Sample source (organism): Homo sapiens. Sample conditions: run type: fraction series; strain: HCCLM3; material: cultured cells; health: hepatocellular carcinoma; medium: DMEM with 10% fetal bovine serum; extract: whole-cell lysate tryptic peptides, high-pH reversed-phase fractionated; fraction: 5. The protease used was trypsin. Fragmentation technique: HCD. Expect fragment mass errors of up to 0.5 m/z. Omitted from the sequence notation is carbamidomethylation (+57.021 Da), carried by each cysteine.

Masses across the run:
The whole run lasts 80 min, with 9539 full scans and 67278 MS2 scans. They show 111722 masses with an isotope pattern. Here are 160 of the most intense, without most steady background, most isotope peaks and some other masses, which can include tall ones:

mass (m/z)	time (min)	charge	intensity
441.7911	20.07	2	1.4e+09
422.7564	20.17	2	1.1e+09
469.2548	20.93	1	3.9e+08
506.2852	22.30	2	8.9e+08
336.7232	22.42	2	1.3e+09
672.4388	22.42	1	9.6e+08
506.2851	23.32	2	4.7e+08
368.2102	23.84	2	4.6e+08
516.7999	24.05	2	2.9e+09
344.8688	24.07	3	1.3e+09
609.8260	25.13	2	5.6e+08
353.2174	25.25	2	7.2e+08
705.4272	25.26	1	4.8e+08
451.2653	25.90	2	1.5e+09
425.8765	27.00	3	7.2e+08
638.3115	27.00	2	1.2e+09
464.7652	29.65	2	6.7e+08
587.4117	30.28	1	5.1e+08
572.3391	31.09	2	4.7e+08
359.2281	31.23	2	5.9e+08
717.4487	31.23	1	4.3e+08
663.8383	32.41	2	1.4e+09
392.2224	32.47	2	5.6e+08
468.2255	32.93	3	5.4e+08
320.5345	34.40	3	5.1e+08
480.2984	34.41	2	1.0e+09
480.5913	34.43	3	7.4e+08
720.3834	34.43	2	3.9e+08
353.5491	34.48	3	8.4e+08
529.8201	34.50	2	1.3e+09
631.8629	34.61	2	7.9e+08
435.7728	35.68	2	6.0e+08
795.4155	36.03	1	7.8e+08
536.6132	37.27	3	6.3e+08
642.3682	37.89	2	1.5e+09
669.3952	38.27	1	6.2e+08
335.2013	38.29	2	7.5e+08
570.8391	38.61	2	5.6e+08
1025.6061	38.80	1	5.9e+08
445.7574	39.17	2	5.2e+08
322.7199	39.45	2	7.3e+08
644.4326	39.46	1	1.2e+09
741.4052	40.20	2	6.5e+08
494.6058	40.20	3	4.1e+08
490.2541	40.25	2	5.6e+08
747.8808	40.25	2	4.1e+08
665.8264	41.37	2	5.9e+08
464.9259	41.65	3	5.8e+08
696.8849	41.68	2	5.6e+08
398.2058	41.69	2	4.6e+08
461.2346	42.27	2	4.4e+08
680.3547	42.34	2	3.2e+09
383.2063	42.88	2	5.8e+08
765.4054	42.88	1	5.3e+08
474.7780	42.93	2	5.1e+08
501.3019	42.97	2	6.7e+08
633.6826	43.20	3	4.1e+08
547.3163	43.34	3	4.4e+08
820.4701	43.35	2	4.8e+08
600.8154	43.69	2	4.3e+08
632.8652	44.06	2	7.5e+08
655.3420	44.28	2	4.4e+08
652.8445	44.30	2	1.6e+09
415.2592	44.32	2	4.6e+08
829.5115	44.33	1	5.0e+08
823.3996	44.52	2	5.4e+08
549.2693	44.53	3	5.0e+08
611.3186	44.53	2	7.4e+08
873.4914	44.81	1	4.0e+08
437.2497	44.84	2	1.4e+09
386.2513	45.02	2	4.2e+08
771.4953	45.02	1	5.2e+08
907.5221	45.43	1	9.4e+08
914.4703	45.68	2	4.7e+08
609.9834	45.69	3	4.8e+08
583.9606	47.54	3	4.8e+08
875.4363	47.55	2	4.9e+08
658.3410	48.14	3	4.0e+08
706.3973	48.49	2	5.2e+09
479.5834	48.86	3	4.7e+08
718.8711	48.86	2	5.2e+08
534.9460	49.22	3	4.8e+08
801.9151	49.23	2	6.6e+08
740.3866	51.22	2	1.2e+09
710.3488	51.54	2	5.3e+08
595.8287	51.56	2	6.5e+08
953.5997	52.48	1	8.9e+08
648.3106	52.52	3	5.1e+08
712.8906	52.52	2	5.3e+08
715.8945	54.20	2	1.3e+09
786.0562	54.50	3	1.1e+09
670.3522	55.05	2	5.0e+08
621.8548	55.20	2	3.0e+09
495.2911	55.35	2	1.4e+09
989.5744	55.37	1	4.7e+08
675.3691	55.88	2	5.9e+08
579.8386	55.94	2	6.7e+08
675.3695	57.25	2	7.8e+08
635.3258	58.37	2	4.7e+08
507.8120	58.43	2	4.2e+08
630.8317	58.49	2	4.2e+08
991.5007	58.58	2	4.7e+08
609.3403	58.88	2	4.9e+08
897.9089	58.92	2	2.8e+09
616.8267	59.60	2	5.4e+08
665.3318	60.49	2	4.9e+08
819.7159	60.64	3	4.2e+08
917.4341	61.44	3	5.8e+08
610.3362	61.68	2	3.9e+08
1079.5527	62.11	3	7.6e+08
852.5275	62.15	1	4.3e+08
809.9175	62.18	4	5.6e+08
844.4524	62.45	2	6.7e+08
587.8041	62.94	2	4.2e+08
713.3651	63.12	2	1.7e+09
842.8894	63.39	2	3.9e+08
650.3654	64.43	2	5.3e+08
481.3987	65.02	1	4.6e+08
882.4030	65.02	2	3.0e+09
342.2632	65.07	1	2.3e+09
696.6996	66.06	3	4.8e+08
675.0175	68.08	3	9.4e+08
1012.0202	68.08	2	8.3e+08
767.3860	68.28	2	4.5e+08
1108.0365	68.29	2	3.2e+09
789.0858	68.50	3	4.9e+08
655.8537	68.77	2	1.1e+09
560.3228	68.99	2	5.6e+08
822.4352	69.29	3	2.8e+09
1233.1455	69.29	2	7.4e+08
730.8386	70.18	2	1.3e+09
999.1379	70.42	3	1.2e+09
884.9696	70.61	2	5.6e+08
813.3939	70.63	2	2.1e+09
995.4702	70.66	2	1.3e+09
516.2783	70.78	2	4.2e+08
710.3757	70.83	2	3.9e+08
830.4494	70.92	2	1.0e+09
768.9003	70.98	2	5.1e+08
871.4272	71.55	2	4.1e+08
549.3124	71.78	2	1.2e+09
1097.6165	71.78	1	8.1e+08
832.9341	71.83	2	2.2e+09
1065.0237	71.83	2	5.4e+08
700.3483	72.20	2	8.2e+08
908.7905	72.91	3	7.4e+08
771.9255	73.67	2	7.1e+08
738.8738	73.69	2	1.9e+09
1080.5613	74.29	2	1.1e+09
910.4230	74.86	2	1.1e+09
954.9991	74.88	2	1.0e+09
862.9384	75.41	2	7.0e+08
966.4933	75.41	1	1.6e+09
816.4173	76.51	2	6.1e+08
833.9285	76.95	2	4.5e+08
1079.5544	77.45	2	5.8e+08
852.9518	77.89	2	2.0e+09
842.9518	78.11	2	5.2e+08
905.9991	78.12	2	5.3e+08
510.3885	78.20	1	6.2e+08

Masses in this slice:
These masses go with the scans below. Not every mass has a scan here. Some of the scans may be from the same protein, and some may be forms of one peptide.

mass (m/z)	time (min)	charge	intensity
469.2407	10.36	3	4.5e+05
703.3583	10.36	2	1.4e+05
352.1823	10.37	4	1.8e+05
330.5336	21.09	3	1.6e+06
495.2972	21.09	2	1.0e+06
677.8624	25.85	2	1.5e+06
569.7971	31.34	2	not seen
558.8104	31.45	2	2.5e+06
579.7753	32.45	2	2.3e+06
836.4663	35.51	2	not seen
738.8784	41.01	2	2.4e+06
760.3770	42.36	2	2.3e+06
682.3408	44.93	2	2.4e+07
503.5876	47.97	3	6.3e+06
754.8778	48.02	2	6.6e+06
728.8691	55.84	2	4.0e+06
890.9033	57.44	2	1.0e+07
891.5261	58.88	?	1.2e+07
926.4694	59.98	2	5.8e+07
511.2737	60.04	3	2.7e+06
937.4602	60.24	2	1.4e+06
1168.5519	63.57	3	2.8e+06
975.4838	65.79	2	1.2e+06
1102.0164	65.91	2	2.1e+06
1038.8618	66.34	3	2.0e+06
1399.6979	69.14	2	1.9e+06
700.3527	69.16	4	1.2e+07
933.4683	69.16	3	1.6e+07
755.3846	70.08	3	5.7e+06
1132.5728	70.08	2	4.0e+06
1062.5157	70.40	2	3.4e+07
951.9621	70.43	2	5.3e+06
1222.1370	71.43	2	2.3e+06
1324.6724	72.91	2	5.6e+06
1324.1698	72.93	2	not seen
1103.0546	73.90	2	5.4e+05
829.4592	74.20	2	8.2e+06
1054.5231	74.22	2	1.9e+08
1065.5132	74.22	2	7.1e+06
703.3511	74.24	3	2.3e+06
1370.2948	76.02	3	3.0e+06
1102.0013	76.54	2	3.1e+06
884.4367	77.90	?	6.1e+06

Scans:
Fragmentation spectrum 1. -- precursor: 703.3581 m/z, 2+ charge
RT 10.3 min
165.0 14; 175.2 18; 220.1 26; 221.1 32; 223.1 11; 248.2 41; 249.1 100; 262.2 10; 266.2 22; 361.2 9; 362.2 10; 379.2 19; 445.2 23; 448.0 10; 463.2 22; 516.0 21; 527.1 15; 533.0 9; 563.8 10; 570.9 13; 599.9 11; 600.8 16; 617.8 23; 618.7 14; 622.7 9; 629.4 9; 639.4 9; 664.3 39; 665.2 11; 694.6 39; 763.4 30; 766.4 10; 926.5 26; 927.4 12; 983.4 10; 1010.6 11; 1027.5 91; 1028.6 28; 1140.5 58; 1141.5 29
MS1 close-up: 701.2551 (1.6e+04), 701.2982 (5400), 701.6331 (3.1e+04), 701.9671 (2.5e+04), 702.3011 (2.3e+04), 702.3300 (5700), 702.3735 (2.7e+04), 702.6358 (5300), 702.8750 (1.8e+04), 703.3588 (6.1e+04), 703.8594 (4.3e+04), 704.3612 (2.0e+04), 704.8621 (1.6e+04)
Peak assignments: 249.1 [b2-NH3] | 1027.5 [y8] | 1140.5 [y9] | 248.2 [b2-H2O] | 664.3 [y5] | 694.6 [parent-H2O²⁺] | 763.4 [y6] | 1141.5 [y9 iso1] | 1028.6 [y8 iso1] | 926.5 [y7] | 463.2 [b4-NH3] | 266.2 [b2] | 379.2 [b3] | 175.2 [y1] | 570.9 [y9²⁺] | 927.4 [y7 iso1] | 665.2 [y5 iso1] | 362.2 [b3-NH3] | 262.2 [y2] | 361.2 [b3-H2O] | 639.4 [y10²⁺]
Candidate sequences: {"QHITYVHQHSR": 0.99}
Source protein: DNA replication licensing factor MCM7 (MCM7, P33993)

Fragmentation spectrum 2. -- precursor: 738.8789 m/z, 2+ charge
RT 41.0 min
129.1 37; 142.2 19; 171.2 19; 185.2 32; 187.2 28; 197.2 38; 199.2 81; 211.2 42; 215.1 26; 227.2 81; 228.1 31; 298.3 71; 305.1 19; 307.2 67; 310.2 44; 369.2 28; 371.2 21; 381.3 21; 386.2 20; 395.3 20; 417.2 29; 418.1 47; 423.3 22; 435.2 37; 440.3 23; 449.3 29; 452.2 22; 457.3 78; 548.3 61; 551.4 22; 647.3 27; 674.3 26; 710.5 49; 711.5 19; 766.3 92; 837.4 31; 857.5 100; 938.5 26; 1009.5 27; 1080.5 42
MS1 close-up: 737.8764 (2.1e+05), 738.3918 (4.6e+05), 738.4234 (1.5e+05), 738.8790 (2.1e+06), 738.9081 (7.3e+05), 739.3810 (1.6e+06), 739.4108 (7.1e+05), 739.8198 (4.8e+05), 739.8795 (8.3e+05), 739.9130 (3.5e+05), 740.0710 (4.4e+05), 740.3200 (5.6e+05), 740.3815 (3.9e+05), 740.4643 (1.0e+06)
Peak assignments: 857.5 [y7] | 298.3 [b3-H2O] | 307.2 [y2] | 548.3 [y4] | 418.1 [y3-NH3] | 197.2 [b2-H2O] | 129.1 [y1-H2O] | 435.2 [y3] | 417.2 [y3-H2O] | 187.2 [a2] | 647.3 [y5] | 215.1 [b2] | 386.2 [b4-NH3]
Candidate sequences: {"LTTSGCPLVIQCK": 0.99}
Source protein: Phosphatidylinositol-3,5-bisphosphate 3-phosphatase MTMR6 (MTMR6, Q9Y217)

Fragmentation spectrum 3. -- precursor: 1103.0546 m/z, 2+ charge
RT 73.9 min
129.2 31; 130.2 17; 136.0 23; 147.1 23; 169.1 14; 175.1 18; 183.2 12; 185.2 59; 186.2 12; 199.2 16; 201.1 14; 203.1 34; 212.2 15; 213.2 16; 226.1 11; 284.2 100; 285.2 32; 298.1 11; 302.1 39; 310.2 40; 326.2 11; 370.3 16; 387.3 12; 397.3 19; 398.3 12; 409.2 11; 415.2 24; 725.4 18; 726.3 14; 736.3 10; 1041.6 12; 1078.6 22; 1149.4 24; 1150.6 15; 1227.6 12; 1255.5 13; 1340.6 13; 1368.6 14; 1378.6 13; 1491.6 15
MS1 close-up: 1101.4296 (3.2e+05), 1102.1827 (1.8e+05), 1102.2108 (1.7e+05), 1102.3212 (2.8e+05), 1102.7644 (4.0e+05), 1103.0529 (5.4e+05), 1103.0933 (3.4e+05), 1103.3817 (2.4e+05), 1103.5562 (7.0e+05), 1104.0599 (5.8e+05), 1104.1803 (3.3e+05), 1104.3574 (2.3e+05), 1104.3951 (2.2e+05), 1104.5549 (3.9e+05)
Peak assignments: 284.2 [b3-H2O] | 185.2 [b2-H2O] | 310.2 [y2] | 302.1 [b3] | 203.1 [b2] | 129.2 [y1-H2O] | 415.2 [b4] | 136.0 [immonium Y] | 147.1 [y1] | 1078.6 [b10] | 397.3 [b4-H2O] | 175.1 [a2] | 1491.6 [y12] | 1378.6 [y11] | 387.3 [a4]
Candidate sequences: {"TTVLLADINDFNTVNEIYK with a sodium ion in place of a proton (+21.982 Da) (unlocalised)": 0.40}
Source protein: 2-iminobutanoate/2-iminopropanoate deaminase (RIDA, P52758), if the peptide is right

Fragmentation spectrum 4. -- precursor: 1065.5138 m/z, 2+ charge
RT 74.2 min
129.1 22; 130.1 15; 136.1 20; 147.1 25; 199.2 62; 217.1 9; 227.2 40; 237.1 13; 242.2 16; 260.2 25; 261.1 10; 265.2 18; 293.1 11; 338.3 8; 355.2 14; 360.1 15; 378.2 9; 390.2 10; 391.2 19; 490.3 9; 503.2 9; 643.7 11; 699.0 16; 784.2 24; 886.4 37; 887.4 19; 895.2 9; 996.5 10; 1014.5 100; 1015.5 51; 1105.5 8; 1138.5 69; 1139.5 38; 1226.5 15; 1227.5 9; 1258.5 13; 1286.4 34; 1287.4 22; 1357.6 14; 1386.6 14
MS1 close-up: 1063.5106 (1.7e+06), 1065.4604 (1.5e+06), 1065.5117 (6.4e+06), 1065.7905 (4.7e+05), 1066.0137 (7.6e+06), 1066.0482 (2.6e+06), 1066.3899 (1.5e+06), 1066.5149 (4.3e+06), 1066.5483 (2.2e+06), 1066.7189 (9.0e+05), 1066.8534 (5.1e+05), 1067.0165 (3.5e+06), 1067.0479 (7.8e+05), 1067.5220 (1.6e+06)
Peak assignments: 1138.5 [b9] | 199.2 [a2] | 227.2 [b2] | 1139.5 [b9 iso1] | 886.4 [b7-H2O] | 147.1 [y1] | 260.2 [y2] | 129.1 [y1-H2O] | 136.1 [immonium Y] | 391.2 [y3] | 242.2 [y2-H2O] | 1226.5 [y10] | 355.2 [b3] | 1386.6 [y11] | 1227.5 [y10 iso1] | 490.3 [y4] | 338.3 [b3-NH3]
Candidate sequences: {"LLQPEYCPDPLYEVMLK with a sodium ion in place of a proton (+21.982 Da); the site is not settled": 0.90}
Source protein: Hepatocyte growth factor receptor (MET, P08581)

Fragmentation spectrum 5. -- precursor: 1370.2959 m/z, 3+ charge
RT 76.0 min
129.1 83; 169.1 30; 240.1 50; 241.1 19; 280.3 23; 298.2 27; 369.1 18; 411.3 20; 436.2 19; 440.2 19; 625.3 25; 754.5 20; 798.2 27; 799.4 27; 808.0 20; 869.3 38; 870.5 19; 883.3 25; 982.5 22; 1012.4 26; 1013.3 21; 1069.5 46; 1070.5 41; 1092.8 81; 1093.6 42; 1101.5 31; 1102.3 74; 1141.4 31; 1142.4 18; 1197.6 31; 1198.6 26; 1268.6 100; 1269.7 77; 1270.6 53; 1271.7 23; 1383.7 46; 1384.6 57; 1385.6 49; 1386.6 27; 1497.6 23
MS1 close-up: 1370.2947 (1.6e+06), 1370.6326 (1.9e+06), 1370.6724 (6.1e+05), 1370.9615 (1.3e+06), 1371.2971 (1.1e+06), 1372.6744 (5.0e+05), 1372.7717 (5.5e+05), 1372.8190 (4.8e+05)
Peak assignments: 1268.6 [y11] | 1269.7 [y11 iso1] | 1069.5 [y9] | 1383.7 [y12] | 869.3 [y7] | 1197.6 [y10] | 1101.5 [b18²⁺] | 1141.4 [b9] | 798.2 [y6] | 1198.6 [y10 iso1] | 1012.4 [b8] | 883.3 [b7] | 625.3 [b5] | 982.5 [y8] | 1013.3 [b8 iso1] | 754.5 [b6] | 870.5 [y7 iso1] | 436.2 [y3] | 1142.4 [b9 iso1]
Candidate sequences: {"LPREEEEEEEDDDEEEKAPVTLLDAQSLAQSFFNR selected as M+1": 0.98}
Source protein: Protein phosphatase 1F (PPM1F, P49593)

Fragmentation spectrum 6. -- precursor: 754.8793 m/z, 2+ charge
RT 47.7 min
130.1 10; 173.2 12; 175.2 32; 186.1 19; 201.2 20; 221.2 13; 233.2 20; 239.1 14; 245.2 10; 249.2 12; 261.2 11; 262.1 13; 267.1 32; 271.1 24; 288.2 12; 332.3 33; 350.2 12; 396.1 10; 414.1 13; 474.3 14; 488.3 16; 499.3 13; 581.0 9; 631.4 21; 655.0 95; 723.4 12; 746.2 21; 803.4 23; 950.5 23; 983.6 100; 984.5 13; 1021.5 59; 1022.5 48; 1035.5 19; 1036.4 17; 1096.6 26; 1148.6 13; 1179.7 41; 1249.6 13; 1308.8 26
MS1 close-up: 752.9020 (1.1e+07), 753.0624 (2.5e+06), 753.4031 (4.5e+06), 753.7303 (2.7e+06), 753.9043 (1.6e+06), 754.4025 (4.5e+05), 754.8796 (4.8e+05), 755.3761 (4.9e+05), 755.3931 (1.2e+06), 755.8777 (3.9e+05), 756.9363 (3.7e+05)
Peak assignments: 655.0 [y11²⁺] | 1021.5 [y9] | 1022.5 [y9 iso1] | 332.3 [b3] | 175.2 [y1] | 1308.8 [y11] | 746.2 [parent-H2O²⁺] | 201.2 [b2] | 1035.5 [b9] | 488.3 [b4] | 474.3 [y4] | 262.1 [y2] | 1148.6 [b10] | 173.2 [a2] | 245.2 [y2-NH3]
Candidate sequences: {"AEMRPSFSELVSR": 0.99}
Source protein: Hepatocyte growth factor receptor (MET, P08581)

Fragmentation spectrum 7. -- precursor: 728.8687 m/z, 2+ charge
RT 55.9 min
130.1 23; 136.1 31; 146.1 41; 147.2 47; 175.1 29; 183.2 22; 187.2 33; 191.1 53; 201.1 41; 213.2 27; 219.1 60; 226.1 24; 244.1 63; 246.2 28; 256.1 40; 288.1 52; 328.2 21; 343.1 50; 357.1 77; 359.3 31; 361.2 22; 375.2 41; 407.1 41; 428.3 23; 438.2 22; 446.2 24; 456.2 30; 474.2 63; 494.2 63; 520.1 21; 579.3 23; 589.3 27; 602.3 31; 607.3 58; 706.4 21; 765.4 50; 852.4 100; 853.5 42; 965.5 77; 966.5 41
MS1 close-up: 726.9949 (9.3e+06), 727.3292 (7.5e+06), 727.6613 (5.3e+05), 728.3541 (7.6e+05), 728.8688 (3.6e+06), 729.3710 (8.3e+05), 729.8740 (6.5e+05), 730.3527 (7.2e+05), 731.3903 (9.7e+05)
Peak assignments: 852.4 [y7] | 965.5 [y8] | 474.2 [y4] | 219.1 [b2] | 191.1 [a2] | 288.1 [b3-H2O] | 765.4 [y6] | 147.2 [y1] | 853.5 [y7 iso1] | 201.1 [b2-H2O] | 375.2 [b4-H2O] | 966.5 [y8 iso1] | 136.1 [immonium Y] | 602.3 [y5] | 359.3 [y3] | 246.2 [y2] | 130.1 [y1-NH3]
Candidate sequences: {"MSSSVISYQDLVK": 0.99}
Source protein: Protein zwilch homolog (ZWILCH, Q9H900)

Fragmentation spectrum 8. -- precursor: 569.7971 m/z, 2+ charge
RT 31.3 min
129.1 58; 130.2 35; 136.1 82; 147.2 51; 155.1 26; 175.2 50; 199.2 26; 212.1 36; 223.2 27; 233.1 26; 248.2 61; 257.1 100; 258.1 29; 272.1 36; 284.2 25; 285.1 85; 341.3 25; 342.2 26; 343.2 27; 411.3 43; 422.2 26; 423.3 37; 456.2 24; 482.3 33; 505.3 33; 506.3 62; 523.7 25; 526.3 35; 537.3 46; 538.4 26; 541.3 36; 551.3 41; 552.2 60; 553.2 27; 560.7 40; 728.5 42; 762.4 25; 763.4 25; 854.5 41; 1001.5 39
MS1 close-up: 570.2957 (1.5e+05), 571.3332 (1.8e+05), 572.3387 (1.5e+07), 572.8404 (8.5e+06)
Peak assignments: 257.1 [a2] | 285.1 [b2] | 136.1 [immonium Y] | 248.2 [y2] | 129.1 [y1-H2O] | 147.2 [y1] | 411.3 [y3] | 728.5 [b7] | 854.5 [y8] | 560.7 [parent-H2O²⁺] | 1001.5 [y9] | 526.3 [b5-H2O] | 482.3 [y4]
Candidate sequences: {"HFSATLAYTK": 0.99}
Source protein: Dedicator of cytokinesis protein 1 (DOCK1, Q14185)

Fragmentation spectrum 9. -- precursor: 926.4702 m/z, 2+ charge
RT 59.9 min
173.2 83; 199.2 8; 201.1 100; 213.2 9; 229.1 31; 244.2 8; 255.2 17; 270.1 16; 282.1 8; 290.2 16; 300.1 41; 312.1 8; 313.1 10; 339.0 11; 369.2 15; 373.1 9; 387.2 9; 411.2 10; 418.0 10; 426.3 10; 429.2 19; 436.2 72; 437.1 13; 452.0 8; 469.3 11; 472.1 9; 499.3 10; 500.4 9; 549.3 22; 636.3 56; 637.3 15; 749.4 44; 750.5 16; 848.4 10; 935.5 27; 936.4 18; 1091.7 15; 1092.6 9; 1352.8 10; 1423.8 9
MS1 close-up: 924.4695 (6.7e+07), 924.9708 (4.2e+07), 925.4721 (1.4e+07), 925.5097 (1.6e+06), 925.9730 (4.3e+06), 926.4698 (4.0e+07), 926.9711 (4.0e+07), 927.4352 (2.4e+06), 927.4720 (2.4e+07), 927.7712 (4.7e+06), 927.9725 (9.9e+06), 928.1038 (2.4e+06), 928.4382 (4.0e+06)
Peak assignments: 201.1 [b2] | 173.2 [a2] | 436.2 [y3] | 636.3 [y5] | 749.4 [y6] | 300.1 [b3] | 935.5 [y8] | 549.3 [y4] | 429.2 [b4] | 936.4 [y8 iso1] | 750.5 [y6 iso1] | 637.3 [y5 iso1] | 1091.7 [y10] | 437.1 [y3 iso1] | 848.4 [y7] | 1352.8 [y13] | 411.2 [b4-H2O] | 1423.8 [y14] | 1092.6 [y10 iso1] | 282.1 [b3-H2O]
Candidate sequences: {"SLVEASSSGVSVLSLCEK": 0.99}
Source protein: Proliferation-associated protein 2G4 (PA2G4, Q9UQ80)

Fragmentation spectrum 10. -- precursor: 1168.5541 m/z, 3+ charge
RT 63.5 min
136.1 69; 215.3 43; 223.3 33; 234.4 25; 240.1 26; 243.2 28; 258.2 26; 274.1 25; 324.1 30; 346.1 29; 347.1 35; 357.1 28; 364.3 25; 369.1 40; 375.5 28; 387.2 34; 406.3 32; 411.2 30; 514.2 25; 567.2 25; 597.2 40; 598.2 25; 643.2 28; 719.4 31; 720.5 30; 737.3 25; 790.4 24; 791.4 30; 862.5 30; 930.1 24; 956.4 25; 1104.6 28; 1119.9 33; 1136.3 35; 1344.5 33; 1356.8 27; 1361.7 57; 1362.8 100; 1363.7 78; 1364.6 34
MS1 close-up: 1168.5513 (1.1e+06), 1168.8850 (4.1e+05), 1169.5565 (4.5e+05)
Peak assignments: 136.1 [immonium Y] | 597.2 [y5] | 347.1 [y3] | 1119.9 [b29³⁺] | 862.5 [y23³⁺] | 243.2 [b2] | 1356.8 [y12 or y24²⁺] | 234.4 [y2] | 514.2 [y9²⁺]
Candidate sequences: {"LEQEEYQGEGITWHNIGYTDNVGCIHLISK": 0.60}
Source protein: Unconventional myosin-IXb (MYO9B, Q13459), if the peptide is right

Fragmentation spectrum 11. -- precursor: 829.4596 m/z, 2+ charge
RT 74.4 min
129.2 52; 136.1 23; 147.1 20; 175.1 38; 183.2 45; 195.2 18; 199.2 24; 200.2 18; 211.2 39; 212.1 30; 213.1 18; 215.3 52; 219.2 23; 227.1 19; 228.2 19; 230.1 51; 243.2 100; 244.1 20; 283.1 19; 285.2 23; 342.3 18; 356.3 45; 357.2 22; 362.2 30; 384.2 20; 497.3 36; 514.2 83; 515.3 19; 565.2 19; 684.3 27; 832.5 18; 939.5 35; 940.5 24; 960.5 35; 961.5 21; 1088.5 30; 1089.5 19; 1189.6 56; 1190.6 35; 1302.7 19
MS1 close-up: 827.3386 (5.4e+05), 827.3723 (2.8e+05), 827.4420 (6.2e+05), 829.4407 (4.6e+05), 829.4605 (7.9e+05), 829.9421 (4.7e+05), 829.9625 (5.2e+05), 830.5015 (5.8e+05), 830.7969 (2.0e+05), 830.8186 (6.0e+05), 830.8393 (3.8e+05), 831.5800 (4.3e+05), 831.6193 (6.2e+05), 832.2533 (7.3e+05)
Peak assignments: 243.2 [b2] | 514.2 [y4] | 1189.6 [y10] | 215.3 [a2] | 356.3 [b3] | 175.1 [y1] | 1190.6 [y10 iso1] | 960.5 [y8] | 1088.5 [y9] | 684.3 [y6] | 961.5 [y8 iso1] | 1089.5 [y9 iso1] | 1302.7 [y11] | 515.3 [y4 iso1]
Candidate sequences: {"LELLTQEFGIPIER": 0.99}
Source protein: Alanine--tRNA ligase, cytoplasmic (AARS1, P49588)

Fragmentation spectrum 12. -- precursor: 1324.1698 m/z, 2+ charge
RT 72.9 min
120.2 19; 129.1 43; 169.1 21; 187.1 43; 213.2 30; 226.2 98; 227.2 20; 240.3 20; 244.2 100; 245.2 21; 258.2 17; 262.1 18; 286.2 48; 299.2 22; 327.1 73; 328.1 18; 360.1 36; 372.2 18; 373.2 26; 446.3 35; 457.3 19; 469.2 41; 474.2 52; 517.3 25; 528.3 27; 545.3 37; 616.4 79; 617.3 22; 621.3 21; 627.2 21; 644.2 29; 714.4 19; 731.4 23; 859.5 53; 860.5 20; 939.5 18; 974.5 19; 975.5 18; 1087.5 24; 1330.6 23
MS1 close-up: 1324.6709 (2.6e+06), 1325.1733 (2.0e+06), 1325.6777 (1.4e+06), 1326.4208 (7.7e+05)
Peak assignments: 244.2 [y2] | 226.2 [y2-H2O] | 616.4 [y5] | 859.5 [y7] | 286.2 [b3] | 187.1 [b2] | 129.1 [y1-H2O] | 469.2 [y4] | 1087.5 [y9] | 1330.6 [y11] | 731.4 [y6] | 617.3 [y5 iso1] | 627.2 [b6-H2O] | 169.1 [b2-H2O] | 860.5 [y7 iso1] | 120.2 [immonium F] | 974.5 [y8] | 714.4 [y6-NH3] | 372.2 [y3] | 258.2 [a3]
Candidate sequences: {"EGVFPDNFAVQINELDKDFPKPK": 0.99}
Source protein: CD2-associated protein (CD2AP, Q9Y5K6)

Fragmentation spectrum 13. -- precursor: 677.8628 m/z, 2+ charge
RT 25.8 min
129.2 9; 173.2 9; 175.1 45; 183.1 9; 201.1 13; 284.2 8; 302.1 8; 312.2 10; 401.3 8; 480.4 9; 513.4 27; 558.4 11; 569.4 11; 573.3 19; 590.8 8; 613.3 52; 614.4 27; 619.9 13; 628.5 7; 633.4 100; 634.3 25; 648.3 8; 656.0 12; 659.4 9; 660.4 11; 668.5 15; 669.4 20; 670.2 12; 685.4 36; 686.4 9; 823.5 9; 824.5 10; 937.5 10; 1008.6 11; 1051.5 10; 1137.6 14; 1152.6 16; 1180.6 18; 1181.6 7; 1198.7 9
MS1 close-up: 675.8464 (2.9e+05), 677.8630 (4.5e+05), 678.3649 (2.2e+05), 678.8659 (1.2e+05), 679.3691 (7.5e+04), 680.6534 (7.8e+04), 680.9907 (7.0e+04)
Peak assignments: 175.1 [y1] | 685.4 [y5] | 513.4 [y8²⁺] | 1180.6 [b10] | 1152.6 [a10] | 1137.6 [y9-NH3] | 201.1 [b2] | 1008.6 [y8-NH3] | 937.5 [y7-NH3] | 824.5 [y6-NH3] | 312.2 [b3-H2O] | 1051.5 [b9] | 686.4 [y5 iso1] | 173.2 [a2] | 183.1 [b2-H2O] | 302.1 [a3] | 590.8 [b10²⁺] | 401.3 [b4] | 1181.6 [b10 iso1] | 628.5 [y10²⁺]
Candidate sequences: {"VTEALRPFHER": 0.99}
Source protein: Dedicator of cytokinesis protein 1 (DOCK1, Q14185)

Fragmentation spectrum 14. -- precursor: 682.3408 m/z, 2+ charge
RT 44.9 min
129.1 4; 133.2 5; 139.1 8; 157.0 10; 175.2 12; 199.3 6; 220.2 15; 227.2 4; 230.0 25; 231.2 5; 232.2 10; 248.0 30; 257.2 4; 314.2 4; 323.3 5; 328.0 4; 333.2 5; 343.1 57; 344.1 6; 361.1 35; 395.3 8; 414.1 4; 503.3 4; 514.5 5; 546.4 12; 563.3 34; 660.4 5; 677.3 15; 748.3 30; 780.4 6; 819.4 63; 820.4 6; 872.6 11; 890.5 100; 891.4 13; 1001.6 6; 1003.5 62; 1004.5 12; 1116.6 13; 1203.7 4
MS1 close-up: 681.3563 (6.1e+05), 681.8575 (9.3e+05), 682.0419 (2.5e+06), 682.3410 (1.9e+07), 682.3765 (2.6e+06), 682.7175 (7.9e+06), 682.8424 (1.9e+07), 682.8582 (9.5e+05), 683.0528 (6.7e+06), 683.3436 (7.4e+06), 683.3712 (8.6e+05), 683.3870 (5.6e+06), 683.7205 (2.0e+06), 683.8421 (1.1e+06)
Peak assignments: 890.5 [y9] | 819.4 [y8] | 1003.5 [y10] | 343.1 [b3-H2O] | 361.1 [b3] | 563.3 [y5] | 748.3 [y7] | 248.0 [b2] | 230.0 [b2-H2O] | 677.3 [y6] | 220.2 [a2] | 891.4 [y9 iso1] | 1116.6 [y11] | 546.4 [y5-NH3] | 1004.5 [y10 iso1] | 175.2 [y1] | 157.0 [y1-H2O] | 232.2 [y2] | 395.3 [y3] | 820.4 [y8 iso1] | 333.2 [a3] | 133.2 [a1] | 660.4 [y6-NH3] | 1203.7 [y12]
Candidate sequences: {"CSILAAANPAYGR": 0.99}
Source protein: DNA replication licensing factor MCM7 (MCM7, P33993)

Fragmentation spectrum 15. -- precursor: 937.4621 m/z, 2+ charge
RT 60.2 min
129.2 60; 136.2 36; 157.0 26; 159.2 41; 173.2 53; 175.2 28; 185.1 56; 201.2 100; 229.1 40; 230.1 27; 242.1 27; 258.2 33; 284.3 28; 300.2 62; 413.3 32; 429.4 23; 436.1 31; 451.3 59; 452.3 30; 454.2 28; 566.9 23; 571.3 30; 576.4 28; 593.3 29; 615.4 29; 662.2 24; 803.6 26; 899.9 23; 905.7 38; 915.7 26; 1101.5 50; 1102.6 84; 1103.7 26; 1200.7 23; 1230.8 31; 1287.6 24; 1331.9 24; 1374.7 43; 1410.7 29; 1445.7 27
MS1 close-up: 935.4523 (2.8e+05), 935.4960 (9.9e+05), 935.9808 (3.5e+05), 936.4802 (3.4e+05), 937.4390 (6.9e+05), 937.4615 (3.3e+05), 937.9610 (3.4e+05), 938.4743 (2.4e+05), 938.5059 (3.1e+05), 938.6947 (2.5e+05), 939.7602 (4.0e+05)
Peak assignments: 201.2 [b2] | 300.2 [b3] | 129.2 [y1-H2O] | 173.2 [a2] | 1374.7 [y13] | 571.3 [y4] | 1445.7 [y14] | 1287.6 [y12] | 1200.7 [y11] | 429.4 [b4]
Candidate sequences: {"SLVEASSSGVSVLSLCEK plus a sodium ion in place of a proton (+21.982 Da), site not determined": 0.40}
Source protein: Proliferation-associated protein 2G4 (PA2G4, Q9UQ80), if the peptide is right

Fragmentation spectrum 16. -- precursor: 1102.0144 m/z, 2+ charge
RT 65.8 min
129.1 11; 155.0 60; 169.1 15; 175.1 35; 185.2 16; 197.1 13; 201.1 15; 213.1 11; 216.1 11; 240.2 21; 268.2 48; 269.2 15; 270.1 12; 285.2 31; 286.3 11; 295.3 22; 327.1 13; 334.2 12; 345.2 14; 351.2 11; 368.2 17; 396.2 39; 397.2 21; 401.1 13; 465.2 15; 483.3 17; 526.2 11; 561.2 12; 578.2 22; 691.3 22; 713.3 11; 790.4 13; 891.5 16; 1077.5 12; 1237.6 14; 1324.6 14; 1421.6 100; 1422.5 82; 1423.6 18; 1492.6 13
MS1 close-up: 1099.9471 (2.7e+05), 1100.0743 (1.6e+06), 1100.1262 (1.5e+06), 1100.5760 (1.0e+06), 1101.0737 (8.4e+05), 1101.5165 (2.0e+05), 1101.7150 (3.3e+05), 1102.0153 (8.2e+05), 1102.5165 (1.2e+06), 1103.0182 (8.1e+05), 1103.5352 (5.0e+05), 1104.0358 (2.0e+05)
Peak assignments: 1421.6 [y11] | 1422.5 [y11 iso1] | 175.1 [y1] | 691.3 [y5] | 578.2 [y4] | 891.5 [y7] | 201.1 [a2] | 1237.6 [y9] | 1324.6 [y10] | 401.1 [y3-NH3] | 1492.6 [y12] | 790.4 [y6] | 561.2 [y4-NH3] | 1077.5 [y8]
Candidate sequences: {"EVPGLQSAPSCWTVLCQDR": 0.98}
Source protein: Vacuolar protein sorting-associated protein 16 homolog (VPS16, Q9H269)

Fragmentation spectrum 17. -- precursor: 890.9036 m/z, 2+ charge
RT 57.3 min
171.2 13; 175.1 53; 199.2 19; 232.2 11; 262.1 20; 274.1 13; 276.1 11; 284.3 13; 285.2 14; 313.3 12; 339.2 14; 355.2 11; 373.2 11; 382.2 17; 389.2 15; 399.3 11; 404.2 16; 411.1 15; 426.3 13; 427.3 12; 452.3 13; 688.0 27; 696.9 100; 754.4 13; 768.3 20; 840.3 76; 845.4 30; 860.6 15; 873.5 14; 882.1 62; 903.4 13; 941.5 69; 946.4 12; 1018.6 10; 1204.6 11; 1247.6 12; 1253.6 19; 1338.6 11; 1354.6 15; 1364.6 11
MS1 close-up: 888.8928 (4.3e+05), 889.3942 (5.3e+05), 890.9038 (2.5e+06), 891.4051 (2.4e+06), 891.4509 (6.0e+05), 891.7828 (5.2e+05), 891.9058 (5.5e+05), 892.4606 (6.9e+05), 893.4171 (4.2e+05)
Peak assignments: 840.3 [b6] | 941.5 [y9] | 882.1 [parent-H2O²⁺] | 175.1 [y1] | 262.1 [y2] | 1253.6 [a11] | 382.2 [y3-NH3] | 411.1 [b3] | 1354.6 [a12] | 274.1 [b2] | 754.4 [y13²⁺] | 399.3 [y3] | 1364.6 [b12-H2O]
Candidate sequences: {"ICDQWDALGSLTHSR with a sodium ion in place of a proton (+21.982 Da); the site is not settled": 0.40}
Source protein: Alpha-actinin-4 (ACTN4, O43707), if the peptide is right

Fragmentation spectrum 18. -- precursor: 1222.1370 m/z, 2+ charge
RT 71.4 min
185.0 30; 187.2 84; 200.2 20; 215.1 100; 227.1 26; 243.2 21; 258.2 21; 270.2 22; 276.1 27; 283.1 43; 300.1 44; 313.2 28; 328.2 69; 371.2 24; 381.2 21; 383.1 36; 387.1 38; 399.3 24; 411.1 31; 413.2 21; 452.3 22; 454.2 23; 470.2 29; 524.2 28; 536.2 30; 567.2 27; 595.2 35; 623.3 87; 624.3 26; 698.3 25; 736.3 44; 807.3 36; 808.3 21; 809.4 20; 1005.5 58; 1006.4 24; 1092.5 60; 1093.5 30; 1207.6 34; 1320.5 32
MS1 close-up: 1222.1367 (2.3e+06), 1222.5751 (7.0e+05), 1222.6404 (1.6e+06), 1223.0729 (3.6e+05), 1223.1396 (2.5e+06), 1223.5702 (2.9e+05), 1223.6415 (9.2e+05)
Peak assignments: 215.1 [b2] | 623.3 [y5] | 187.2 [a2] | 328.2 [b3] | 1092.5 [y10] | 1005.5 [y9] | 736.3 [y6] | 300.1 [a3] | 387.1 [y3-H2O] | 807.3 [y7] | 1207.6 [y11] | 1320.5 [y12] | 1093.5 [y10 iso1] | 536.2 [y4] | 567.2 [b6-NH3] | 276.1 [y2] | 624.3 [y5 iso1] | 698.3 [b7] | 371.2 [a4] | 1006.4 [y9 iso1] | 399.3 [b4] | 381.2 [b4-H2O] | 808.3 [y7 iso1]
Candidate sequences: {"TLLAQGNQIALLDSPTALSMEEK": 0.99}
Source protein: Kinesin-like protein KIF16B (KIF16B, Q96L93)

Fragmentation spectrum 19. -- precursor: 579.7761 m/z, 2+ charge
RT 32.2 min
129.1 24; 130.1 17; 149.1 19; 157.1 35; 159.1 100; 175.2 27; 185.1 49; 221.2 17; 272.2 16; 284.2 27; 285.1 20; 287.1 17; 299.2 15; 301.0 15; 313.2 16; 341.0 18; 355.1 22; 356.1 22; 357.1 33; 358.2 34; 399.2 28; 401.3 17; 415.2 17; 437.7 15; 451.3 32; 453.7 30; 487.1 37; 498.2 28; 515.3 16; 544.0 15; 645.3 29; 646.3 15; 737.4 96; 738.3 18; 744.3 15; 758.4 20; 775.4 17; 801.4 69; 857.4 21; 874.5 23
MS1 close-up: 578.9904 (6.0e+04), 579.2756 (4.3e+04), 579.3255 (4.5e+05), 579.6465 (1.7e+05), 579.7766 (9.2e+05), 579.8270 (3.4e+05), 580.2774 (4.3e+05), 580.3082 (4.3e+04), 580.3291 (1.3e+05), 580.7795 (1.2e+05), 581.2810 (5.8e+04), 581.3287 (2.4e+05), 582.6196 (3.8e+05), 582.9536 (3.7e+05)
Peak assignments: 159.1 [immonium W] | 801.4 [y7] | 157.1 [y1-H2O] | 358.2 [b3] | 645.3 [y5] | 498.2 [y4] | 399.2 [y3] | 175.2 [y1] | 341.0 [b3-NH3] | 401.3 [y7²⁺] | 415.2 [b4] | 744.3 [y6] | 646.3 [y5 iso1]
Candidate sequences: {"NGWGVM[+15.9949]VSHR": 0.99}
Source protein: Alpha-enolase (ENO1, P06733) (or a close relative)

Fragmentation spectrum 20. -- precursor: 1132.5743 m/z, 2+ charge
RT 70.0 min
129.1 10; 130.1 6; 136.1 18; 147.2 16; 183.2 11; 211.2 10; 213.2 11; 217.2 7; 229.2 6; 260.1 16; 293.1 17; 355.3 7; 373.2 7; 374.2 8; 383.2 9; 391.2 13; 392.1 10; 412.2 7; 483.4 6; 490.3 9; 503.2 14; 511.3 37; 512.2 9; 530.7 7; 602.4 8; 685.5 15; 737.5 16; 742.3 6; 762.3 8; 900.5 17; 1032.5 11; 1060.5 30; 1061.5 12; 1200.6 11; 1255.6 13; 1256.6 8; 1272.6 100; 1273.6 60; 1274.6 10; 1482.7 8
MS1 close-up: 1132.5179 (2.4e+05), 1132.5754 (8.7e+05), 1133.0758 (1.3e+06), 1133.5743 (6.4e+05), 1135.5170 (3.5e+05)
Compared with scan 4, the neutral mass is about 134.12 Da heavier. The peaks in common include scan 4's y1, y2, y3 and y4. Shifted by that mass: that scan's b9 to 1272.6 (b10 here).
Peak assignments: 1272.6 [b10] | 1273.6 [b10 iso1] | 511.3 [b4] | 1060.5 [b8] | 136.1 [immonium Y] | 900.5 [b7] | 737.5 [b6] | 147.2 [y1] | 260.1 [y2] | 685.5 [b11²⁺] | 1255.6 [b10-NH3] | 391.2 [y3] | 1061.5 [b8 iso1] | 1032.5 [a8] | 129.1 [a1 or y1-H2O] | 512.2 [b4 iso1] | 383.2 [b3] | 490.3 [y4] | 1482.7 [b12] | 374.2 [y3-NH3] | 602.4 [y5-NH3] | 1256.6 [b10-NH3 iso1] | 355.3 [a3] | 373.2 [y3-H2O] | 742.3 [b12²⁺] | 483.4 [a4]
Candidate sequences: {"RLLQPEYCPDPLYEVMLK": 0.99}
Source protein: Hepatocyte growth factor receptor (MET, P08581)

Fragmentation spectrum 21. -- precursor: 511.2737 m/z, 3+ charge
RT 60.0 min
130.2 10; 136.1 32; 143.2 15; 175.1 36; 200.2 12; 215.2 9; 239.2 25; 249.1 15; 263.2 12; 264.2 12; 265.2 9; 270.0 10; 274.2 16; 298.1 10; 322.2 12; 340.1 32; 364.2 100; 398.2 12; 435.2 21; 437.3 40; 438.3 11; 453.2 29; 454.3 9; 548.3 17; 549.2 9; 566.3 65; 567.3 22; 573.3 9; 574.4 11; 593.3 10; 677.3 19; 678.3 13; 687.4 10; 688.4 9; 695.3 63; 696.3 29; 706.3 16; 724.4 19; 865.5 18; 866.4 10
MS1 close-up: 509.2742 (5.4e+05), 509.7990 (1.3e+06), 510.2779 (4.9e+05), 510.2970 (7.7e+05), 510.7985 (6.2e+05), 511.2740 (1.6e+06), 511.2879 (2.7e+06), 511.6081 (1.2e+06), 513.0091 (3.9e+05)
Peak assignments: 566.3 [y4 or b5] | 695.3 [y5] | 437.3 [y3] | 175.1 [y1] | 136.1 [immonium Y] | 340.1 [b3] | 453.2 [b4] | 696.3 [y5 iso1] | 239.2 [b2] | 435.2 [b4-H2O] | 724.4 [b7] | 865.5 [y7] | 274.2 [y2] | 322.2 [b3-H2O] | 438.3 [y3 iso1] | 866.4 [y7 iso1] | 454.3 [b4 iso1]
Candidate sequences: {"THTLITGLEEYVR": 0.99}
Source protein: Large proline-rich protein BAG6 (BAG6, P46379)

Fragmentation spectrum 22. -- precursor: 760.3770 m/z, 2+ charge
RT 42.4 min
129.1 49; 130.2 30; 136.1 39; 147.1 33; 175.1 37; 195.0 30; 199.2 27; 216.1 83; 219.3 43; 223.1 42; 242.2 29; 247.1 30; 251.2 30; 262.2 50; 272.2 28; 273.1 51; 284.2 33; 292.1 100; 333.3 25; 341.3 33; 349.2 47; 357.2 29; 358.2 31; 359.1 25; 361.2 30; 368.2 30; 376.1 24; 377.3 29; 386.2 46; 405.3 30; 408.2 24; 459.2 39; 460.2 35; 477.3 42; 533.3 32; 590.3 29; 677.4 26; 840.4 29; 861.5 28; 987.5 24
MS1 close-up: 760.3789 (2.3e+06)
Peak assignments: 292.1 [b3] | 262.2 [y2] | 129.1 [y1-H2O] | 349.2 [y3] | 477.3 [y4] | 136.1 [immonium Y] | 147.1 [y1] | 533.3 [b5] | 405.3 [b4] | 377.3 [a4] | 840.4 [y7] | 590.3 [y5] | 677.4 [y6] | 987.5 [y8]
Candidate sequences: {"PGHLQFYSLQSDK": 0.99}
Source protein: WD repeat-containing protein 75 (WDR75, Q8IWA0)

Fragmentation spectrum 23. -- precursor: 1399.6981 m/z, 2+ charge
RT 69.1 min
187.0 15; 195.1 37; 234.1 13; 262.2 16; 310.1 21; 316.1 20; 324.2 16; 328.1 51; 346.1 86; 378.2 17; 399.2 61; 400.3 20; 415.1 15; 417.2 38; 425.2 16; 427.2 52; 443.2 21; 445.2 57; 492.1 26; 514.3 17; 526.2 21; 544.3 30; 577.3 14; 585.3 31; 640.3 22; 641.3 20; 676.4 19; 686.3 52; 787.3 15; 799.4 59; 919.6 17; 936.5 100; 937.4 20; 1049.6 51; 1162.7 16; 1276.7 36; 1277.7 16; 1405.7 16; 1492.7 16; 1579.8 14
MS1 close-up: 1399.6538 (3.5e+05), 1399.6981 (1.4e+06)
Peak assignments: 936.5 [y8] | 346.1 [b3] | 799.4 [y7] | 445.2 [b4] | 427.2 [b4-H2O] | 686.3 [y6] | 328.1 [b3-H2O] | 1049.6 [y9] | 417.2 [a4] | 1276.7 [y11] | 585.3 [y5] | 544.3 [b5] | 640.3 [b6-H2O] | 526.2 [b5-H2O] | 400.3 [y3] | 937.4 [y8 iso1] | 514.3 [y4] | 1405.7 [y12] | 1492.7 [y13] | 1162.7 [y10] | 1277.7 [y11 iso1] | 787.3 [b7-H2O] | 1579.8 [y14]
Candidate sequences: {"ETDVVNFDDIASSENLLHLTANRPK": 0.99}
Source protein: CD2-associated protein (CD2AP, Q9Y5K6)

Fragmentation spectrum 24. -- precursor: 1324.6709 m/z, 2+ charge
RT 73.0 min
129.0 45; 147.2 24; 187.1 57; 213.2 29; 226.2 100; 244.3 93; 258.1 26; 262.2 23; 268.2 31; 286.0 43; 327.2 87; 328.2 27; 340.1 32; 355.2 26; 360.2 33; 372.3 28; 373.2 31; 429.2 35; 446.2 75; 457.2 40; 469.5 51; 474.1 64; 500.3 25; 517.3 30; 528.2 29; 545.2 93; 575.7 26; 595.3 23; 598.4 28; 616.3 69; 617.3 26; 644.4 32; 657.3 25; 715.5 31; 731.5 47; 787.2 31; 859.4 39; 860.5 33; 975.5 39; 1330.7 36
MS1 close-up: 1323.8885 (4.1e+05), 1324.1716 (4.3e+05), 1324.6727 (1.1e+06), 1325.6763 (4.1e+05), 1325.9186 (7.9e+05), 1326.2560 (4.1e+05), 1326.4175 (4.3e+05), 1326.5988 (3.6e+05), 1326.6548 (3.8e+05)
Peak assignments: 226.2 [y2-H2O] | 244.3 [y2] | 616.3 [y5] | 187.1 [b2] | 469.5 [y4] | 731.5 [y6] | 129.0 [y1-H2O] | 286.0 [b3] | 859.4 [y7] | 1330.7 [y11] | 268.2 [b3-H2O] | 372.3 [y3] | 598.4 [y5-H2O] | 258.1 [a3] | 355.2 [y3-NH3] | 657.3 [y11-H2O²⁺ or y11-NH3²⁺] | 147.2 [y1]
Candidate sequences: {"EGVFPDNFAVQINELDKDFPKPK selected as M+1": 0.90}
Source protein: CD2-associated protein (CD2AP, Q9Y5K6)

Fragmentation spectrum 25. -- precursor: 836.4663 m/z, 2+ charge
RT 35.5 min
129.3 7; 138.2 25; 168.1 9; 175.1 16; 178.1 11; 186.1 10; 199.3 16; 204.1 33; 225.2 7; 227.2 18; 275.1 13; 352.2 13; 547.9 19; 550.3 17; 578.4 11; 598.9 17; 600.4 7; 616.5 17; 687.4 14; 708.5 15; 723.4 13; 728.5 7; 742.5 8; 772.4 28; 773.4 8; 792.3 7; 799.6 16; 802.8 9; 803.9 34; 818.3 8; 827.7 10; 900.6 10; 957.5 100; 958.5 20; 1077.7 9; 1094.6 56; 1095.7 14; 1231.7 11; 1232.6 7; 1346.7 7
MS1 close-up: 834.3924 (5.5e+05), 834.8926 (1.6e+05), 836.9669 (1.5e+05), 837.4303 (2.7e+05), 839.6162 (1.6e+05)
Peak assignments: 957.5 [y9] | 1094.6 [y10] | 772.4 [b7] | 958.5 [y9 iso1] | 547.9 [y10²⁺] | 227.2 [b2] | 550.3 [a5] | 616.5 [y11²⁺] | 175.1 [y1] | 799.6 [y7] | 199.3 [a2] | 687.4 [a6] | 1095.7 [y10 iso1] | 723.4 [y13²⁺] | 1231.7 [y11] | 578.4 [b5] | 900.6 [y8] | 827.7 [parent-H2O²⁺] | 773.4 [b7 iso1] | 1346.7 [y12] | 728.5 [y6] | 600.4 [y5] | 1232.6 [y11 iso1]
Candidate sequences: {"LIVDHHGTAQLQALR": 0.99}
Source protein: Integrator complex subunit 3 (INTS3, Q68E01)

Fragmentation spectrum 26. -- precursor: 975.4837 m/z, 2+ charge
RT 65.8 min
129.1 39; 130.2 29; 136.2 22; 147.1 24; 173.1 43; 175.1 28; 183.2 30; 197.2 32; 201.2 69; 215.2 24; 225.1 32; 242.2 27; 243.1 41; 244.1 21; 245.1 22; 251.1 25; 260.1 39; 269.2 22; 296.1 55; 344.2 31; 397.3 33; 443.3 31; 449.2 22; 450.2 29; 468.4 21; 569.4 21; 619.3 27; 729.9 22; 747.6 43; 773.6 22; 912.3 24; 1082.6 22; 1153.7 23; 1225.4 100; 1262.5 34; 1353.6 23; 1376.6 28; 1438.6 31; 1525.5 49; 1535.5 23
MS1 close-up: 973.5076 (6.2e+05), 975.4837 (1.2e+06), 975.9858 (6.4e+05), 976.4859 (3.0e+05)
Peak assignments: 1225.4 [b11] | 201.2 [b2] | 296.1 [b3-H2O] | 173.1 [a2] | 243.1 [y2-NH3] | 129.1 [y1-H2O] | 260.1 [y2] | 1262.5 [y11] | 397.3 [y3] | 443.3 [b4] | 183.2 [b2-H2O] | 1376.6 [y12] | 242.2 [y2-H2O] | 147.1 [y1] | 1353.6 [b12] | 1535.5 [b14-H2O] | 1082.6 [a10]
Candidate sequences: {"ISIEMNGTLEDQLSHLK + a sodium ion in place of a proton (+21.982 Da) (site open)": 0.90}
Source protein: Alpha-actinin-4 (ACTN4, O43707)

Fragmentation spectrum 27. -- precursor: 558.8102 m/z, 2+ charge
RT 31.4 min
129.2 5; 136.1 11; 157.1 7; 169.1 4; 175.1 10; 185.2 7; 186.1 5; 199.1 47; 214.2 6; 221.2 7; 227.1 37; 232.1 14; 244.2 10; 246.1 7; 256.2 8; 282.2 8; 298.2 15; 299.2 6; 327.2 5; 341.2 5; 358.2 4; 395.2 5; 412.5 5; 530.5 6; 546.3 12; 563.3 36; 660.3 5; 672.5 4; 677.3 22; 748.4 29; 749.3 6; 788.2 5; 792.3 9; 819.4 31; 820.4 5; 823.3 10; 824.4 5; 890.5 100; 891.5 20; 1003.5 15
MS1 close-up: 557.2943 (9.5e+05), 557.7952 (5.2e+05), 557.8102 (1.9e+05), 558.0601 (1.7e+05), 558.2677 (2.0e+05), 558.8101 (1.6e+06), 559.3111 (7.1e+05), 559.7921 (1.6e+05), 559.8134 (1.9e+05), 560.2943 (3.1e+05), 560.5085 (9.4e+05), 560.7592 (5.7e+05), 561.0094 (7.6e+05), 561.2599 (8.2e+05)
Against scan 14, the neutral mass is about 247.06 Da lighter. Recurring here: scan 14's y2, y3, y5, y6, y7, y8, y9 and y10.
Peak assignments: 890.5 [y9] | 199.1 [a2] | 227.1 [b2] | 563.3 [y5] | 819.4 [y8] | 748.4 [y7] | 677.3 [y6] | 891.5 [y9 iso1] | 1003.5 [y10] | 298.2 [b3] | 232.1 [y2] | 546.3 [y5-NH3] | 136.1 [immonium Y] | 175.1 [y1] | 282.2 [y5²⁺] | 157.1 [y1-H2O] | 214.2 [y2-H2O] | 749.3 [y7 iso1] | 395.2 [y3] | 660.3 [y6-NH3] | 820.4 [y8 iso1] | 341.2 [a4]
Candidate sequences: {"ILAAANPAYGR": 0.99}
Source protein: DNA replication licensing factor MCM7 (MCM7, P33993)

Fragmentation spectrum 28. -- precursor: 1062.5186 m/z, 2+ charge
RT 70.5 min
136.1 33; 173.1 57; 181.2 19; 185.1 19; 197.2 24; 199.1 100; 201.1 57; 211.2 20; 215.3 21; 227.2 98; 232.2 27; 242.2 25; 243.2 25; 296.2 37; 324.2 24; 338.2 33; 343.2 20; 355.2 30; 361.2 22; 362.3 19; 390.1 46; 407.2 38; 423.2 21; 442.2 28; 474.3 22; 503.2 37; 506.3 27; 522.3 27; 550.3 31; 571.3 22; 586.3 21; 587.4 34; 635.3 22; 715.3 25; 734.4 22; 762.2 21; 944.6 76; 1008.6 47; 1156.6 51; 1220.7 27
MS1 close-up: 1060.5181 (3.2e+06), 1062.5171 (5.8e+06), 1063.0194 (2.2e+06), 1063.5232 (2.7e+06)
Against scan 4, the neutral mass is about 5.99 Da lighter. Shared peaks include that scan's b2 and b3. Moved by the same mass: that scan's y10 to 1220.7.
Peak assignments: 199.1 [a2] | 227.2 [b2] | 1008.6 [y8] | 407.2 [y3] | 136.1 [immonium Y] | 338.2 [b3-NH3] | 355.2 [b3] | 506.3 [y4] | 1220.7 [y10] | 243.2 [y2-NH3] | 242.2 [y2-H2O] | 635.3 [y5]
Candidate sequences: {"LLQPEYCPDPLYEVM[+15.9949]LK": 0.90}
Source protein: Hepatocyte growth factor receptor (MET, P08581)

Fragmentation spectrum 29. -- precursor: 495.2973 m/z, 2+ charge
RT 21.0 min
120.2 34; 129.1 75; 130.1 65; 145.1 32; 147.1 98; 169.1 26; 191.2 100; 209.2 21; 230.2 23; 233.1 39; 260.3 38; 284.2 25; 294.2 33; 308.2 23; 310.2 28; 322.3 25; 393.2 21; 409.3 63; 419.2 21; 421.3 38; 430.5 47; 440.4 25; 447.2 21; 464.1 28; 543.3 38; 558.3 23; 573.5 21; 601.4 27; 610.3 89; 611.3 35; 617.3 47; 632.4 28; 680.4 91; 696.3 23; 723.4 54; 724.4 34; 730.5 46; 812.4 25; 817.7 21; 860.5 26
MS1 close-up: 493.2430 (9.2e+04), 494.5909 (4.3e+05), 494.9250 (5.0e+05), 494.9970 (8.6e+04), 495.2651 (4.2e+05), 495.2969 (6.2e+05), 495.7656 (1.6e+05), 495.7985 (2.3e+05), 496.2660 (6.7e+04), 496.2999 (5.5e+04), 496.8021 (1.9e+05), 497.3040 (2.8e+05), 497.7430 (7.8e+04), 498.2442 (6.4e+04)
Peak assignments: 147.1 [y1] | 680.4 [y6] | 129.1 [y1-H2O] | 409.3 [y7²⁺] | 430.5 [y4] | 617.3 [b6] | 730.5 [b7] | 260.3 [y2] | 543.3 [y5] | 145.1 [a2] | 310.2 [b3] | 447.2 [b4] | 817.7 [y7]
Candidate sequences: {"TAHHLGLLK": 0.99}
Source protein: Developmentally-regulated GTP-binding protein 1 (DRG1, Q9Y295)

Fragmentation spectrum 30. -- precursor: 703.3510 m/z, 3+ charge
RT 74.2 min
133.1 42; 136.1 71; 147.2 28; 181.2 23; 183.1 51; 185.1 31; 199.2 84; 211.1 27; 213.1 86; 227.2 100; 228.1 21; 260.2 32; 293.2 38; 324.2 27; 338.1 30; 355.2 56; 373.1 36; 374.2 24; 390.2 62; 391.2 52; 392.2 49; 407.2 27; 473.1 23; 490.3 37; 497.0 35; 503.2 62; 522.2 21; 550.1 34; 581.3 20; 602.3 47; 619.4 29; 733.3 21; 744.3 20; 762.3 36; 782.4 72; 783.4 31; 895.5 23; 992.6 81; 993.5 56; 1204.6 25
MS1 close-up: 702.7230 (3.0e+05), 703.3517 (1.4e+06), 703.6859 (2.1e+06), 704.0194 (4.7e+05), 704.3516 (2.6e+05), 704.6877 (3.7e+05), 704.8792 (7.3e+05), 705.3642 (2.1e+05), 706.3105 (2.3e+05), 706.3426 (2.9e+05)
Against scan 28, this peptide measures about 15.99 Da lighter. Shared peaks include that scan's b2 and b3. Shifted by that mass: scan 28's y3 to 391.2, y4 to 490.3, y5 to 619.4, y8 to 992.6, y10 to 1204.6.
Peak assignments: 227.2 [b2] | 199.2 [a2] | 992.6 [y8] | 782.4 [y6] | 136.1 [immonium Y] | 993.5 [y8 iso1] | 355.2 [b3] | 391.2 [y3] | 602.3 [y5-NH3 or y10²⁺] | 490.3 [y4] | 497.0 [y8²⁺] | 260.2 [y2] | 783.4 [y6 iso1] | 338.1 [b3-NH3] | 619.4 [y5] | 147.2 [y1] | 1204.6 [y10] | 895.5 [y7] | 744.3 [b6] | 581.3 [b5]
Candidate sequences: {"LLQPEYCPDPLYEVMLK": 0.99}
Source protein: Hepatocyte growth factor receptor (MET, P08581)

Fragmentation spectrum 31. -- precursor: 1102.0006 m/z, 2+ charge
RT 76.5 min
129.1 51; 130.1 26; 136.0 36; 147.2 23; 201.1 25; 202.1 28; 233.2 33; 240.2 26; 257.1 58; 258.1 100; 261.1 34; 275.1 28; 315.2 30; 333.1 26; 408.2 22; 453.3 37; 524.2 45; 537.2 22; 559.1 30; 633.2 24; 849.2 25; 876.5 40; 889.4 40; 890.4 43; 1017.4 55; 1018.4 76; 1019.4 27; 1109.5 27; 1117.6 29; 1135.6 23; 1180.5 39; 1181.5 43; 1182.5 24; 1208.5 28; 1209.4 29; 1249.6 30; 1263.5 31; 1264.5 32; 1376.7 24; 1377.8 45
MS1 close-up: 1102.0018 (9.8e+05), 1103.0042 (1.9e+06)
Peak assignments: 257.1 [y2-H2O] | 1017.4 [y8] | 129.1 [y1-H2O] | 136.0 [immonium Y] | 1263.5 [y10] | 559.1 [y9²⁺] | 315.2 [b3-H2O] | 275.1 [y2] | 333.1 [b3] | 201.1 [b2-H2O] | 1376.7 [y11] | 147.2 [y1]
Candidate sequences: {"MSNYDTDLFVPYFEAIQK plus a sodium ion in place of a proton (+21.982 Da), site not determined": 0.40}
Source protein: Alanine--tRNA ligase, cytoplasmic (AARS1, P49588), if the peptide is right

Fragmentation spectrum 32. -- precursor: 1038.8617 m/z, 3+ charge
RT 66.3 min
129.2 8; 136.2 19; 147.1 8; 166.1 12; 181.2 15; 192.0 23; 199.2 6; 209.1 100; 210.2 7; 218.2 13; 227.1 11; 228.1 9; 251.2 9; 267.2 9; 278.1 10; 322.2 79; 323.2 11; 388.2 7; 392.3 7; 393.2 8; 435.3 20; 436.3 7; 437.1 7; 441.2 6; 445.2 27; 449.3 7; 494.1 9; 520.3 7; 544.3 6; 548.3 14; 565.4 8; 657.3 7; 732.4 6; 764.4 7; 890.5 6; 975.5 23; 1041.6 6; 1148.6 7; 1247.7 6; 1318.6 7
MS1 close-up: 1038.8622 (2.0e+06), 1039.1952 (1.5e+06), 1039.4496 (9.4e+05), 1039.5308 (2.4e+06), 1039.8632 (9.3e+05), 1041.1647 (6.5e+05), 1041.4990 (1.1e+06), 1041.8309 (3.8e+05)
Peak assignments: 209.1 [b2] | 322.2 [b3] | 445.2 [y5] | 975.5 [b17-NH3²⁺ or b17-H2O²⁺] | 192.0 [b2-NH3] | 435.3 [b4] | 136.2 [immonium Y] | 181.2 [a2] | 548.3 [b5] | 218.2 [y2 or b4²⁺] | 166.1 [y3²⁺] | 147.1 [y1] | 129.2 [y1-H2O] | 1318.6 [y14] | 388.2 [y4] | 520.3 [a5] | 764.4 [b7] | 436.3 [b4 iso1] | 1148.6 [y12] | 544.3 [y6] | 732.4 [y8] | 1041.6 [b9] | 890.5 [y10] | 1247.7 [y13]
Candidate sequences: {"AHLLLTDYNYVVQHEAVEESASTVGGLAK": 0.99}
Source protein: Transmembrane protein 39A (TMEM39A, Q9NV64)

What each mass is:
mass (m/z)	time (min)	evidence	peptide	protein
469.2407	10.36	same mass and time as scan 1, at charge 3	QHITYVHQHSR	MCM7
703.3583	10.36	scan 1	QHITYVHQHSR	MCM7
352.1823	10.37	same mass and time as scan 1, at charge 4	QHITYVHQHSR	MCM7
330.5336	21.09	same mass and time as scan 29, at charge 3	TAHHLGLLK	DRG1
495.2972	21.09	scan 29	TAHHLGLLK	DRG1
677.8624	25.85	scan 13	VTEALRPFHER	DOCK1
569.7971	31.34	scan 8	HFSATLAYTK	DOCK1
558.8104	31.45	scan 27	ILAAANPAYGR	MCM7
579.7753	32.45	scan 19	NGWGVM[+15.9949]VSHR	ENO1 (or a close relative)
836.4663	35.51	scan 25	LIVDHHGTAQLQALR	INTS3
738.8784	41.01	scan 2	LTTSGCPLVIQCK	MTMR6
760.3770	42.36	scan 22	PGHLQFYSLQSDK	WDR75
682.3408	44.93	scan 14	CSILAAANPAYGR	MCM7
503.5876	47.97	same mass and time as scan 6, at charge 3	AEMRPSFSELVSR	MET
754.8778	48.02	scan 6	AEMRPSFSELVSR	MET
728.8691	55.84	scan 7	MSSSVISYQDLVK	ZWILCH
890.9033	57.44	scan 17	ICDQWDALGSLTHSR + a sodium ion in place of a proton (+21.982 Da) (site open) (only a guess)	ACTN4, if the peptide is right
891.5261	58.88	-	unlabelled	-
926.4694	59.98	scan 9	SLVEASSSGVSVLSLCEK	PA2G4
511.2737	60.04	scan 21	THTLITGLEEYVR	BAG6
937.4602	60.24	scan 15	SLVEASSSGVSVLSLCEK, carrying a sodium ion in place of a proton (+21.982 Da) at an undetermined site (only a guess)	PA2G4, if the peptide is right
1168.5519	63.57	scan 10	LEQEEYQGEGITWHNIGYTDNVGCIHLISK (uncertain)	MYO9B, if the peptide is right
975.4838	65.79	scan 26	ISIEMNGTLEDQLSHLK plus a sodium ion in place of a proton (+21.982 Da), site not determined	ACTN4
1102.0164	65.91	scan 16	EVPGLQSAPSCWTVLCQDR	VPS16
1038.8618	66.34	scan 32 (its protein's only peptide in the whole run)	AHLLLTDYNYVVQHEAVEESASTVGGLAK	TMEM39A (rests on one peptide)
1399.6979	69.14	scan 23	ETDVVNFDDIASSENLLHLTANRPK	CD2AP
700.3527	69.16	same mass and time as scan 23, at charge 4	ETDVVNFDDIASSENLLHLTANRPK	CD2AP
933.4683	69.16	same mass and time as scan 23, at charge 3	ETDVVNFDDIASSENLLHLTANRPK	CD2AP
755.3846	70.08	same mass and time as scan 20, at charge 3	RLLQPEYCPDPLYEVMLK	MET
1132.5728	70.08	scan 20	RLLQPEYCPDPLYEVMLK	MET
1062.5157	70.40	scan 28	LLQPEYCPDPLYEVM[+15.9949]LK	MET
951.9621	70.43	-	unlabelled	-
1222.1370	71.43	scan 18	TLLAQGNQIALLDSPTALSMEEK	KIF16B
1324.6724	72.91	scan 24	EGVFPDNFAVQINELDKDFPKPK selected as M+1	CD2AP
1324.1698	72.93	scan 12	EGVFPDNFAVQINELDKDFPKPK	CD2AP
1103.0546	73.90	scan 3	TTVLLADINDFNTVNEIYK with a sodium ion in place of a proton (+21.982 Da) (unlocalised) (only a guess)	RIDA, if the peptide is right
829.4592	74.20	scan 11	LELLTQEFGIPIER	AARS1
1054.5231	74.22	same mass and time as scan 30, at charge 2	LLQPEYCPDPLYEVMLK	MET
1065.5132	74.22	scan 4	LLQPEYCPDPLYEVMLK with a sodium ion in place of a proton (+21.982 Da); the site is not settled	MET
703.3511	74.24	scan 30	LLQPEYCPDPLYEVMLK	MET
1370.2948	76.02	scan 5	LPREEEEEEEDDDEEEKAPVTLLDAQSLAQSFFNR selected as M+1	PPM1F
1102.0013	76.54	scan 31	MSNYDTDLFVPYFEAIQK with a sodium ion in place of a proton (+21.982 Da); the site is not settled (only a guess)	AARS1, if the peptide is right
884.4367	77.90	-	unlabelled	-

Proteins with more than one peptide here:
- Scans 1, 14 and 27: 3 peptides of DNA replication licensing factor MCM7 (MCM7, P33993). These scans cover residues 482-494 and 535-545 of its 719 residues.
- Scans 4, 6, 20, 28 and 30: 3 peptides of Hepatocyte growth factor receptor (MET, P08581). These scans cover residues 1301-1318 and 1324-1336 of its 1390 residues.
- Scans 8 and 13: 2 peptides of Dedicator of cytokinesis protein 1 (DOCK1, Q14185). These scans cover residues 705-714 and 1586-1596 of its 1865 residues.
- Scans 12, 23 and 24: 2 peptides of CD2-associated protein (CD2AP, Q9Y5K6). These scans cover residues 317-339 and 471-495 of its 639 residues.